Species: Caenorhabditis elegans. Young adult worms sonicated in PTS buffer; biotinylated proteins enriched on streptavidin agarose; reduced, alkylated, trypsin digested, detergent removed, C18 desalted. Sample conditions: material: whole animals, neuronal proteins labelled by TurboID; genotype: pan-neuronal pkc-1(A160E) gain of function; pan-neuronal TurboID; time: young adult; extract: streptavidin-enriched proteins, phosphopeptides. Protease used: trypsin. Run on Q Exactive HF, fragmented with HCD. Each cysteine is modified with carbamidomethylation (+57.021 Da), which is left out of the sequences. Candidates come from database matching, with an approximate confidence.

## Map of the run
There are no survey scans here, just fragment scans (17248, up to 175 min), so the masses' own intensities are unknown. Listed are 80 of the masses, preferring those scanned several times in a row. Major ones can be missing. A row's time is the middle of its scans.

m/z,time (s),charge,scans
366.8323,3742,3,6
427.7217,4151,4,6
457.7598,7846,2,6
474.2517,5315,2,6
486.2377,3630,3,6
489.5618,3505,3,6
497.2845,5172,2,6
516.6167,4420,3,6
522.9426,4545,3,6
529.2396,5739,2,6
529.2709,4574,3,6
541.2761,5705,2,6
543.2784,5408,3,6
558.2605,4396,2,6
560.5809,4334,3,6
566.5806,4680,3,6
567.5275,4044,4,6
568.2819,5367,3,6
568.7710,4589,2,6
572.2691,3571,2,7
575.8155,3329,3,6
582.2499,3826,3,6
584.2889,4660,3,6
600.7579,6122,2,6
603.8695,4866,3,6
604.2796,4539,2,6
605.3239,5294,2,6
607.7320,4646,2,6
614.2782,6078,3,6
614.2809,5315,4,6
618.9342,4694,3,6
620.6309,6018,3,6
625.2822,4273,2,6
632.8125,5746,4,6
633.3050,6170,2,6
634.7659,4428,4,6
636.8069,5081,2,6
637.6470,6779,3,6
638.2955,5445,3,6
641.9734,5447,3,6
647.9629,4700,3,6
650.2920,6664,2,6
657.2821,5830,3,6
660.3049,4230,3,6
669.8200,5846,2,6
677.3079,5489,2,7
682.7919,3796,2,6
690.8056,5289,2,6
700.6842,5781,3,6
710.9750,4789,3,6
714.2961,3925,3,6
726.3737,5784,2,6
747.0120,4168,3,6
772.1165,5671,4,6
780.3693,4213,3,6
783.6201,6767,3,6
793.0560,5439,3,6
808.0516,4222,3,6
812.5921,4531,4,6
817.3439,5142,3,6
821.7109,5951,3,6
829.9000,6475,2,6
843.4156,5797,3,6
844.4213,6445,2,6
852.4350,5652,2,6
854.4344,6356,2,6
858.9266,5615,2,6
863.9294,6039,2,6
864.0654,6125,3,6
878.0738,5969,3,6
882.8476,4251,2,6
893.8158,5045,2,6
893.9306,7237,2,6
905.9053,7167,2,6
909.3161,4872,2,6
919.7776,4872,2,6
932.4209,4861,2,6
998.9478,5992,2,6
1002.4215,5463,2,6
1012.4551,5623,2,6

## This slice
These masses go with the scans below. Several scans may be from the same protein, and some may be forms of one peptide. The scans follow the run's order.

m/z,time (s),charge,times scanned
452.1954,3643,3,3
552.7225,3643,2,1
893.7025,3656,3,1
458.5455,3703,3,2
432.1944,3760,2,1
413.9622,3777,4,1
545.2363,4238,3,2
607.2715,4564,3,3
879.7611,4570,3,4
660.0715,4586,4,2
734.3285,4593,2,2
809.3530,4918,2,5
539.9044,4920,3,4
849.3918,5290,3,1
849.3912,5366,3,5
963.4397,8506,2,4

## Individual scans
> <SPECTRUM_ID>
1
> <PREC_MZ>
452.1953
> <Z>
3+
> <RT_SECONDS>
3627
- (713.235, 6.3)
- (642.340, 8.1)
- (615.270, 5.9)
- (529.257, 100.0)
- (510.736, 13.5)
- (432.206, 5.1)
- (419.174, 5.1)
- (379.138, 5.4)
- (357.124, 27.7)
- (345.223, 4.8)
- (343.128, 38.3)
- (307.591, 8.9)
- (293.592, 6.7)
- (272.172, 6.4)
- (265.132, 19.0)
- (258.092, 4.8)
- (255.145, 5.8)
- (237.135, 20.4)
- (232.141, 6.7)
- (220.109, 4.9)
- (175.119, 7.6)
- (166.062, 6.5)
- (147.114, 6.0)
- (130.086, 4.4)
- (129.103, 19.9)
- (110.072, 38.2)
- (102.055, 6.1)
Matched peaks: no assignments
Possible peptides: unassigned

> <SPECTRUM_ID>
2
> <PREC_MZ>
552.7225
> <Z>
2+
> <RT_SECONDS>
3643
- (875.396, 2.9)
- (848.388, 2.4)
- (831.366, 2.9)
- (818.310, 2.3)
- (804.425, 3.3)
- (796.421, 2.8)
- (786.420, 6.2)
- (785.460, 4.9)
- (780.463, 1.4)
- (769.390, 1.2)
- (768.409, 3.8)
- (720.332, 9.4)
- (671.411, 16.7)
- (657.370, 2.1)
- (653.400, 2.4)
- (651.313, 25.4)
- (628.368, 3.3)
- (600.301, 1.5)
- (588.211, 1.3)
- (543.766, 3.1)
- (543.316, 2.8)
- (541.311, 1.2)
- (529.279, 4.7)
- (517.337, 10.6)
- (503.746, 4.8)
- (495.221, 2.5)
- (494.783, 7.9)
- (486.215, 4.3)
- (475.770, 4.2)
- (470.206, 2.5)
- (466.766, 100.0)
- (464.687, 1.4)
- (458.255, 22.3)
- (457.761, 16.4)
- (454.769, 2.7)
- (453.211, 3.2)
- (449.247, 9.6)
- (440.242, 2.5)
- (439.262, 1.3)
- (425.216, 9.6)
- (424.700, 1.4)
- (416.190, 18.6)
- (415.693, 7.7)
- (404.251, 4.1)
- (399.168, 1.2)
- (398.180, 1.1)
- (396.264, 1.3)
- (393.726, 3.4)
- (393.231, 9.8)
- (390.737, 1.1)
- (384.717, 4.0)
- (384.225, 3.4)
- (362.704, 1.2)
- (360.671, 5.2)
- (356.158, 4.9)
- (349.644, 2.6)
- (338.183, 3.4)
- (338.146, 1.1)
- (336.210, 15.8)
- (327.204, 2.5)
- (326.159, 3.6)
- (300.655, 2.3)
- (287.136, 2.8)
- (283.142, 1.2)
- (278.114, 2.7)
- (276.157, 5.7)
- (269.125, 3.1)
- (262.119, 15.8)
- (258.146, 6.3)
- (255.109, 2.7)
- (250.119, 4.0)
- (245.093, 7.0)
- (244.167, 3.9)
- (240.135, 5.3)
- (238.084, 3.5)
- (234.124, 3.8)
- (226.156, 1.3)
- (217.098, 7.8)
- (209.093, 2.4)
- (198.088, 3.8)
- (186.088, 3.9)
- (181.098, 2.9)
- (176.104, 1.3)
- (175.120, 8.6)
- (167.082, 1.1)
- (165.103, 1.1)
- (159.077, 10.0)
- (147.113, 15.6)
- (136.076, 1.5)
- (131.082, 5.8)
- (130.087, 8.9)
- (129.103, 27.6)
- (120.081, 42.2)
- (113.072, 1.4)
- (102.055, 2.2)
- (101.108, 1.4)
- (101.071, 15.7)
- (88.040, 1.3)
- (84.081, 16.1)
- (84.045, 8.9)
Matched peaks: 175.12 (y1 +R); 338.18 (y2 +Y); 425.22 (y3 +S); 651.31 (y5 +PE); 326.16 (y5(2+)); 818.31 (y6 +S(+79.97)); 159.08 (b2 +TG); 287.14 (b3 +Q); 720.33 (y6-H3PO4); 360.67 (y6-H3PO4(2+)); 848.39 (y7-H3PO4); 424.70 (y7-H3PO4(2+)); 464.69 (y7-H2O(2+)); 269.13 (b3-H2O); 356.16 (b4-H3PO4); 453.21 (b5-H3PO4); 131.08 (a2); 84.05 (imm E-H2O); 101.07 (imm Q); 102.06 (imm E); 136.08 (imm Y)
Possible peptides:
#1 TGQS(+79.97)PESYR [99%]
Source protein: Serine-rich adhesin for platelets (CELE_H11E01.3, A0A5E4LZG5)

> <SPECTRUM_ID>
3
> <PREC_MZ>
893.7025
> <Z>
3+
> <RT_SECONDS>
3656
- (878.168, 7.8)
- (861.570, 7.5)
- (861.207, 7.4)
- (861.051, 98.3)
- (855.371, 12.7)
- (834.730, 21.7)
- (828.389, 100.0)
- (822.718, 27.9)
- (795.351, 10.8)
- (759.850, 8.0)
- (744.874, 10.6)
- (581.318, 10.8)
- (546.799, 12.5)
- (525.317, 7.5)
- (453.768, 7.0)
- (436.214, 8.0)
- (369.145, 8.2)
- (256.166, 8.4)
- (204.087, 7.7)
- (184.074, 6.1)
Matched peaks: 436.21 (y4); 795.35 (y7 +TEE); 525.32 (b5); 453.77 (b8(2+) +PQR); 546.80 (b10(2+) +AD); 581.32 (b11-H3PO4(2+)); 861.05 (precursor-H3PO4(3+))
Possible peptides:
#1 AVTPRPQRADS(+79.97)EES(+79.97)AETEESSSR [55%]
#2 AVTPRPQRADS(+79.97)EESAET(+79.97)EESSSR [5%]
#3 AVTPRPQRADSEES(+79.97)AET(+79.97)EESSSR [5%]
The doubt is over which residue is modified.
Source protein: Nucleolar protein dao-5 (dao-5, Q9XVS4), if the peptide is right

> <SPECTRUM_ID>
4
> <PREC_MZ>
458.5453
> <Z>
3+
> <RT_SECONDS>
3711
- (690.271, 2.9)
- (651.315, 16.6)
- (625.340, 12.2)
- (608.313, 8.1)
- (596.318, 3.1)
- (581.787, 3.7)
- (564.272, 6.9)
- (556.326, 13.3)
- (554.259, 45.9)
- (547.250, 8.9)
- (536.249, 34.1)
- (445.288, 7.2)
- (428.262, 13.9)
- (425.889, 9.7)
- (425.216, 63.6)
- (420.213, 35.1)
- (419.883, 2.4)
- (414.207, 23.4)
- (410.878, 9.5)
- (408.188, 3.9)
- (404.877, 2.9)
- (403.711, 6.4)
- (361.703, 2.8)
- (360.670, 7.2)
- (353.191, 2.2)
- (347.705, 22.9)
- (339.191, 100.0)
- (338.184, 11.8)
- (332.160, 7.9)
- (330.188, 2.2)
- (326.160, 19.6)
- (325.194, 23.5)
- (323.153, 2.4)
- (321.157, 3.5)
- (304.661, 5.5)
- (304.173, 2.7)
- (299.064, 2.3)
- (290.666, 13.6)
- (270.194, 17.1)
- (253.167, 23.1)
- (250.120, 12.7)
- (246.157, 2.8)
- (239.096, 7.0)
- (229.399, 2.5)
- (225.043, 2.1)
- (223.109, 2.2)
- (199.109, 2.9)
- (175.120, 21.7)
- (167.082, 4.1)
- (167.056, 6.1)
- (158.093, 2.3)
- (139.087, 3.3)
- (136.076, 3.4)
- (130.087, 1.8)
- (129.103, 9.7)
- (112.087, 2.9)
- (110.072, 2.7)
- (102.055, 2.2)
Relative to scan 2, this peptide measures about 269.18 Da heavier. The peaks in common include that scan's y1, y2, y3, y5 and y5(2+). Moved by the same mass: scan 2's b2 to 428.26 (b4 here), b3 to 556.33 (b5 here).
Matched peaks: 175.12 (y1 +R); 338.18 (y2 +Y); 425.22 (y3 +S); 554.26 (y4 +E); 651.32 (y5 +P); 326.16 (y5(2+)); 270.19 (b2 +IR); 428.26 (b4 +TG); 556.33 (b5 +Q); 158.09 (y1-NH3); 321.16 (y2-NH3); 408.19 (y3-NH3); 536.25 (y4-H2O); 360.67 (y6-H3PO4(2+)); 581.79 (y10-H3PO4(2+)); 253.17 (b2-NH3); 625.34 (b6-H3PO4); 361.70 (b7-H3PO4(2+)); 425.89 (precursor-H3PO4(3+)); 102.06 (imm E); 112.09 (imm R-NH3); 136.08 (imm Y)
Possible peptides:
#1 IRTGQS(+79.97)PESYR [99%]
Source protein: Serine-rich adhesin for platelets (CELE_H11E01.3, A0A5E4LZG5)

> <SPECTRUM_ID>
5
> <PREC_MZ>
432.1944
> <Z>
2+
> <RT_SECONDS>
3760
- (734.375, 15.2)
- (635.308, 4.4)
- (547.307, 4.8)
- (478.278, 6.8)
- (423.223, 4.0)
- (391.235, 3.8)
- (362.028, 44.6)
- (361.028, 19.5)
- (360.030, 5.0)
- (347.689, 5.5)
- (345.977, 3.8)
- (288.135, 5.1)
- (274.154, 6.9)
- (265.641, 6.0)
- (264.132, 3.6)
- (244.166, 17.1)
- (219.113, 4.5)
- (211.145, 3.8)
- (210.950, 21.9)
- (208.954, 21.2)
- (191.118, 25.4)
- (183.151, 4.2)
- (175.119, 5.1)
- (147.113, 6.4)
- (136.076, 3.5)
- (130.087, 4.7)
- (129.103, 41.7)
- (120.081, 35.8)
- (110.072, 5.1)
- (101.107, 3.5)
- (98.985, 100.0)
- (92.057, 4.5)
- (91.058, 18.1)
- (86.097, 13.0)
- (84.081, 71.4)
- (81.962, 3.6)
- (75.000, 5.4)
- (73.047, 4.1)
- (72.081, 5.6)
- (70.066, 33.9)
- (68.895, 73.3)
Matched peaks: no assignments
Possible peptides: not identified

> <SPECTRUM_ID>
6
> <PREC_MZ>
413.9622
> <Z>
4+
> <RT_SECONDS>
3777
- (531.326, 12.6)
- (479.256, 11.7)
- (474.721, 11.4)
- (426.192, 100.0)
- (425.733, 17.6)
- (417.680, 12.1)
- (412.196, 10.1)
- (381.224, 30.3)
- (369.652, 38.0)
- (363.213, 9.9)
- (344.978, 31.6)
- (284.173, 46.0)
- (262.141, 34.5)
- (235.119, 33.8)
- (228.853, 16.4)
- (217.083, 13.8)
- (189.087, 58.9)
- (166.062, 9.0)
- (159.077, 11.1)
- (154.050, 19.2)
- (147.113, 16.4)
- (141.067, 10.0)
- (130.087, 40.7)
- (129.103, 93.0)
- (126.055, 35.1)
Matched peaks: 147.11 (y1 +K); 284.17 (y2 +H); 381.22 (y3 +P); 369.65 (b6(2+)); 426.19 (b7(2+) +L); 474.72 (b8(2+) +P); 129.10 (y1-H2O); 130.09 (y1-NH3); 363.21 (y3-H2O); 417.68 (b7-NH3(2+)); 425.73 (b8-H3PO4(2+)); 235.12 (PH internal)
Possible peptides:
#1 KDS(+79.97)NGRLPPINPHK [90%]
Source protein: Serine-rich adhesin for platelets (CELE_H11E01.3, A0A5E4LZG5)

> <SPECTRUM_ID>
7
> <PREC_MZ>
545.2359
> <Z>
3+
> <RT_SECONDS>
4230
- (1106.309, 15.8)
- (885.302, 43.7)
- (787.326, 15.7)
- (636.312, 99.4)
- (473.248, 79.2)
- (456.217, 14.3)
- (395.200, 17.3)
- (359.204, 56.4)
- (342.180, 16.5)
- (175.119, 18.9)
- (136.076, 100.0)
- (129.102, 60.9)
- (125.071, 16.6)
Matched peaks: 175.12 (y1 +R); 359.20 (y3 +PS); 473.25 (y4 +N); 636.31 (y5 +Y); 885.30 (b7); 342.18 (y3-NH3); 456.22 (y4-NH3); 787.33 (b7-H3PO4); 136.08 (imm Y)
Possible peptides:
#1 KS(+79.97)PTEM(+15.99)DLYNPSR [75%]
#2 KSPT(+79.97)EM(+15.99)DLYNPSR [15%]
The doubt is over which residue is modified.
Source protein: Serine-rich adhesin for platelets (CELE_H11E01.3, A0A5E4LZG5)

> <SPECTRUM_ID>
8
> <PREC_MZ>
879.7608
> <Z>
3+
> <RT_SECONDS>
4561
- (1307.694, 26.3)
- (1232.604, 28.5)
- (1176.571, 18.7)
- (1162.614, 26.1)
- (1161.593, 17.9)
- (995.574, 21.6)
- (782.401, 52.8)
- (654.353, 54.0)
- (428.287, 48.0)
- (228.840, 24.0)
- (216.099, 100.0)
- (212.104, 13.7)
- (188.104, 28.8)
Matched peaks: 428.29 (y4); 1307.69 (y12); 654.35 (y12(2+)); 216.10 (b2 +NT); 1162.61 (y23-H3PO4(2+)); 1232.60 (b13-H3PO4); 1161.59 (b23-H3PO4(2+)); 188.10 (a2); 212.10 (PN internal)
Possible peptides:
#1 NTAGTERPPAS(+79.97)PAPNTSTIEHPLAK [50%]
#2 NTAGT(+79.97)ERPPASPAPNTSTIEHPLAK [10%]
The doubt is over which residue is modified.
Source protein: a variant or close relative of Probable ATP-citrate synthase (acly-1, P53585), if the peptide is right

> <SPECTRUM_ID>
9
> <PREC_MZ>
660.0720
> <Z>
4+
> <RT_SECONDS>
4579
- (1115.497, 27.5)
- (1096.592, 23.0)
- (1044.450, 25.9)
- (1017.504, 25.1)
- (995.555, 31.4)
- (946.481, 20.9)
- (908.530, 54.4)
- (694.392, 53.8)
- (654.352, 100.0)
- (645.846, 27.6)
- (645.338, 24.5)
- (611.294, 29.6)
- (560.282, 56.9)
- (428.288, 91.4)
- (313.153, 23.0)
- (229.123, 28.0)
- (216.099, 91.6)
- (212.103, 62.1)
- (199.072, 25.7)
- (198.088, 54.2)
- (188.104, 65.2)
Matched peaks: 428.29 (y4); 694.39 (y6 +EH); 908.53 (y8 +TI); 995.56 (y9 +S); 654.35 (y12(2+) +PNT); 216.10 (b2 +NT); 645.85 (y12-NH3(2+)); 198.09 (b2-H2O); 199.07 (b2-NH3); 188.10 (a2); 212.10 (PN internal); 313.15 (PNT internal)
Possible peptides:
#1 NTAGTERPPAS(+79.97)PAPNTSTIEHPLAK [80%]
#2 NTAGT(+79.97)ERPPASPAPNTSTIEHPLAK [10%]
The doubt is over which residue is modified.
Source protein: a variant or close relative of Probable ATP-citrate synthase (acly-1, P53585)

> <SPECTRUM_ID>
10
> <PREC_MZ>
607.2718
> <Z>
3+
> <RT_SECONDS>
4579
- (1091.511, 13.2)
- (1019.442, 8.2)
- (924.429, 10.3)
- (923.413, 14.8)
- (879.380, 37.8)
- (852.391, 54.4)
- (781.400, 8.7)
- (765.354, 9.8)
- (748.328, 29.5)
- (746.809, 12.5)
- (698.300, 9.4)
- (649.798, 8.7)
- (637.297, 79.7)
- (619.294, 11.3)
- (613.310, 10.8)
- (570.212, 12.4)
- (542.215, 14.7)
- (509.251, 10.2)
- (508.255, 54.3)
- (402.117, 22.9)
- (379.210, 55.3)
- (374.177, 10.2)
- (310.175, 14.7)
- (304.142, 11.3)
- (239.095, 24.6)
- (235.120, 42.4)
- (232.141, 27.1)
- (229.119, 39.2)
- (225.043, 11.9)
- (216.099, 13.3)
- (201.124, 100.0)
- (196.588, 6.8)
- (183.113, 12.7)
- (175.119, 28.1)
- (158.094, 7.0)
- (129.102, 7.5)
Matched peaks: 175.12 (y1 +R); 232.14 (y2 +G); 379.21 (y3 +F); 508.26 (y4 +E); 637.30 (y5 +E); 765.35 (y6 +Q); 852.39 (y7 +S); 923.41 (y8 +A); 1091.51 (y10 +PA); 698.30 (y12(2+) +HS(+79.97)); 746.81 (y13(2+) +P); 229.12 (b2 +EV); 158.09 (y1-NH3); 619.29 (y5-H2O); 748.33 (y6-NH3); 374.18 (y6-H2O(2+)); 310.18 (b3-H2O); 879.38 (b8-H2O); 201.12 (a2); 216.10 (SQ internal); 235.12 (PH internal); 402.12 (PHS(+79.97) internal); 570.21 (PHS(+79.97)PA internal)
Possible peptides:
#1 EVVPHS(+79.97)PAASQEEFGR [99%]
Source protein: Serine-rich adhesin for platelets (CELE_H11E01.3, A0A5E4LZG5)

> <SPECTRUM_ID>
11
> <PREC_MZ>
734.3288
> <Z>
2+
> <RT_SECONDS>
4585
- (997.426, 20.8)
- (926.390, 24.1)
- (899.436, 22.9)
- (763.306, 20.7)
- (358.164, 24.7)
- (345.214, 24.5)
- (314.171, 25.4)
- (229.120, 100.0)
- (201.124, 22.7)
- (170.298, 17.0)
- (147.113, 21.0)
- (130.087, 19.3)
Matched peaks: 147.11 (y1 +K); 345.21 (y3 +PT); 763.31 (y6 +HNS(+79.97)); 926.39 (y7 +Y); 997.43 (y8 +A); 229.12 (b2 +ID); 130.09 (y1-NH3); 899.44 (y8-H3PO4); 201.12 (a2); 314.17 (LEA internal); 358.16 (DLE internal)
Possible peptides:
#1 IDLEAYHNS(+79.97)PTK [95%]
Source protein: Serine-rich adhesin for platelets (CELE_H11E01.3, A0A5E4LZG5)

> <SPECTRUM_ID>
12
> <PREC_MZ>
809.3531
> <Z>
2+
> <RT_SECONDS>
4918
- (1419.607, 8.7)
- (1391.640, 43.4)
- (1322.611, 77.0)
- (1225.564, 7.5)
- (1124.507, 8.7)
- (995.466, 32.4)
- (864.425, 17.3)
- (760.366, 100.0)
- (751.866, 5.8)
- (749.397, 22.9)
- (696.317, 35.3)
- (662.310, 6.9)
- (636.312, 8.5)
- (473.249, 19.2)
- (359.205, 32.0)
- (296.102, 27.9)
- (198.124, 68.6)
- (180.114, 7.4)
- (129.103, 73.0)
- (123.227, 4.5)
Matched peaks: 359.21 (y3 +PSR); 473.25 (y4 +N); 636.31 (y5 +Y); 749.40 (y6 +L); 864.43 (y7 +D); 995.47 (y8 +M); 1124.51 (y9 +E); 1225.56 (y10 +T); 1322.61 (y11 +P); 296.10 (b2 +KS(+79.97)); 1391.64 (y12-H3PO4); 696.32 (y12-H3PO4(2+)); 198.12 (b2-H3PO4); 760.37 (precursor-H3PO4(2+))
Possible peptides:
#1 KS(+79.97)PTEMDLYNPSR [99%]
Source protein: Serine-rich adhesin for platelets (CELE_H11E01.3, A0A5E4LZG5)

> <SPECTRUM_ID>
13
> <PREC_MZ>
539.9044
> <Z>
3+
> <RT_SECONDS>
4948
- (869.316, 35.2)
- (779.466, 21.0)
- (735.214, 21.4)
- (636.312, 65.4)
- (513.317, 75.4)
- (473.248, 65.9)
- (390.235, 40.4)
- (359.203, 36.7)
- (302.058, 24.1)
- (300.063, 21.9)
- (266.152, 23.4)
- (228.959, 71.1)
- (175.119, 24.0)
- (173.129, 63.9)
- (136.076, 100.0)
The same neutral mass as scan 12, at another charge and at about the same time. Recurring here: scan 12's y3, y4 and y5.
Matched peaks: 175.12 (y1 +R); 359.20 (y3 +PS); 473.25 (y4 +N); 636.31 (y5 +Y); 869.32 (b7); 136.08 (imm Y)
Possible peptides:
#1 KS(+79.97)PTEMDLYNPSR [75%]
#2 KSPT(+79.97)EMDLYNPSR [10%]
The doubt is over which residue is modified.
Source protein: Serine-rich adhesin for platelets (CELE_H11E01.3, A0A5E4LZG5)

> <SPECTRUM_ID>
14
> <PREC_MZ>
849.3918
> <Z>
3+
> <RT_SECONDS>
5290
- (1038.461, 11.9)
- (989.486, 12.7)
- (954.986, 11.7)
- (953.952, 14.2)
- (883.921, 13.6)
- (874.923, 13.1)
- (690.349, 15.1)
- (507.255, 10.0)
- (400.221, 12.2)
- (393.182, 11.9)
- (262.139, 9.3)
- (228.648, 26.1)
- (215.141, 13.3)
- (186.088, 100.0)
Matched peaks: 262.14 (y2 +DK); 393.18 (y3 +M); 690.35 (y6 +PSI); 883.92 (y18(2+)); 1038.46 (y21(2+) +AGT(+79.97)); 186.09 (b2 +GQ); 400.22 (b4 +IT); 874.92 (y18-H2O(2+)); 953.95 (y20-H3PO4(2+)); 215.14 (IT internal)
Possible peptides:
#1 GQITAAGT(+79.97)PTGTLN(+0.98)GHGPGSPSIMDK [90%]
Source protein: FERM domain-containing protein (frm-4, Q95Q79)

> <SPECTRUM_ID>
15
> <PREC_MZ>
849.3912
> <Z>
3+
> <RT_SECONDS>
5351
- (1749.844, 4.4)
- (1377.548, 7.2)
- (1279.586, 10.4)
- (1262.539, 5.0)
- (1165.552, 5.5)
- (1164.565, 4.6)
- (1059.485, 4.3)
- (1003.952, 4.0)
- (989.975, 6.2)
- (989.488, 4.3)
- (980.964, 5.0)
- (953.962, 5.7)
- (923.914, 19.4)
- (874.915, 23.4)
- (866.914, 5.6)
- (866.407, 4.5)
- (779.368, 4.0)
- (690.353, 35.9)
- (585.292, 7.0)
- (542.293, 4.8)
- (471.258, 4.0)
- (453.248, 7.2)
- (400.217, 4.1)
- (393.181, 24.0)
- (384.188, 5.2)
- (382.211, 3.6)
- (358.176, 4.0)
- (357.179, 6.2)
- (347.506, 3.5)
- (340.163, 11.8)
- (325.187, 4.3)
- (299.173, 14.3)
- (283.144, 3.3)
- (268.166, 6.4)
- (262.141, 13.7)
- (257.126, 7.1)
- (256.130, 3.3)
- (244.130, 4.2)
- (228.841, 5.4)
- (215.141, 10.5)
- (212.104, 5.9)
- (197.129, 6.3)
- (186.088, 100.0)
Same precursor as scan 14. Recurring here: scan 14's b2, b4, y2, y3 and y6.
Matched peaks: 262.14 (y2 +DK); 393.18 (y3 +M); 690.35 (y6 +PSI); 186.09 (b2 +GQ); 299.17 (b3 +I); 400.22 (b4 +T); 471.26 (b5 +A); 542.29 (b6 +A); 244.13 (y2-H2O); 1279.59 (y13-H2O); 874.92 (y18-H2O(2+)); 953.96 (y20-H3PO4(2+)); 382.21 (b4-H2O); 453.25 (b5-H2O); 197.13 (IT-H2O internal); 212.10 (GPG internal); 215.14 (IT internal); 256.13 (PTG internal); 357.18 (PTGT internal); 585.29 (PTGTLN(+0.98) internal)
Possible peptides:
#1 GQITAAGT(+79.97)PTGTLN(+0.98)GHGPGSPSIMDK [65%]
#2 GQITAAGTPTGTLNGHGPGS(+79.97)PSIMDK via the M+1 peak [15%]
#3 GQITAAGT(+79.97)PTGTLNGHGPGSPSIMDK via the M+1 peak [10%]
Source protein: FERM domain-containing protein (frm-4, Q95Q79)

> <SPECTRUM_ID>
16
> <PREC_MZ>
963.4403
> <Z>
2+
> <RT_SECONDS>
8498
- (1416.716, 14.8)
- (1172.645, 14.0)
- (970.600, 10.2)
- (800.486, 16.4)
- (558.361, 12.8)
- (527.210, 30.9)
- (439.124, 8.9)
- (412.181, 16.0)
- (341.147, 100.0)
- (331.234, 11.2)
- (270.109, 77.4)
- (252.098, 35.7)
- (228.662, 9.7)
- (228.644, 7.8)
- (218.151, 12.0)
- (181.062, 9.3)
Matched peaks: 218.15 (y2 +AK); 331.23 (y3 +I); 558.36 (y5 +NL); 800.49 (y7 +LE); 970.60 (y9 +AV); 1172.65 (y11 +SD); 1416.72 (y13 +DE); 439.12 (b4); 270.11 (b3-H3PO4); 341.15 (b4-H3PO4); 412.18 (b5-H3PO4); 527.21 (b6-H3PO4)
Possible peptides:
#1 (+42.01)-SS(+79.97)AAADESDAVLENLIAK [65%]
#2 (+42.01)-S(+79.97)SAAADESDAVLENLIAK [35%]
The doubt is over which residue is modified.
Source protein: Glutamate decarboxylase 1 (unc-25, G5EDB7)

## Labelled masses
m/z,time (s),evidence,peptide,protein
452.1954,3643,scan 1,unassigned,-
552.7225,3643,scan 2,TGQS(+79.97)PESYR,Serine-rich adhesin for platelets (A0A5E4LZG5)
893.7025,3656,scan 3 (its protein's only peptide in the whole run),AVTPRPQRADS(+79.97)EES(+79.97)AETEESSSR (uncertain),"dao-5, if the peptide is right (rests on one peptide)"
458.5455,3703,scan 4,IRTGQS(+79.97)PESYR,Serine-rich adhesin for platelets (A0A5E4LZG5)
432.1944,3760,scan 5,unassigned,-
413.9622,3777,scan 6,KDS(+79.97)NGRLPPINPHK,Serine-rich adhesin for platelets (A0A5E4LZG5)
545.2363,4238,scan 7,KS(+79.97)PTEM(+15.99)DLYNPSR (site uncertain),Serine-rich adhesin for platelets (A0A5E4LZG5)
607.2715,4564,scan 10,EVVPHS(+79.97)PAASQEEFGR,Serine-rich adhesin for platelets (A0A5E4LZG5)
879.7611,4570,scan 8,NTAGTERPPAS(+79.97)PAPNTSTIEHPLAK (uncertain),"a variant or close relative of acly-1, if the peptide is right"
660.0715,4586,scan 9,NTAGTERPPAS(+79.97)PAPNTSTIEHPLAK (site uncertain),a variant or close relative of acly-1
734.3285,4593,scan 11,IDLEAYHNS(+79.97)PTK,Serine-rich adhesin for platelets (A0A5E4LZG5)
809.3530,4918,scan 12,KS(+79.97)PTEMDLYNPSR,Serine-rich adhesin for platelets (A0A5E4LZG5)
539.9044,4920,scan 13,KS(+79.97)PTEMDLYNPSR (site uncertain),Serine-rich adhesin for platelets (A0A5E4LZG5)
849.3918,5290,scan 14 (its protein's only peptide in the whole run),GQITAAGT(+79.97)PTGTLN(+0.98)GHGPGSPSIMDK,frm-4 (rests on one peptide)
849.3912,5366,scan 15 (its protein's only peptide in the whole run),GQITAAGT(+79.97)PTGTLN(+0.98)GHGPGSPSIMDK (modification uncertain),frm-4 (rests on one peptide)
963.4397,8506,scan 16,(+42.01)-SS(+79.97)AAADESDAVLENLIAK (site uncertain),unc-25

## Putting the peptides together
- Scans 2, 4, 6, 7, 10, 11, 12 and 13: 6 peptides of Serine-rich adhesin for platelets (CELE_H11E01.3, A0A5E4LZG5). These scans cover residues 88-98, 269-282, 793-808, 1209-1221 and 1241-1252 of its 1518 residues.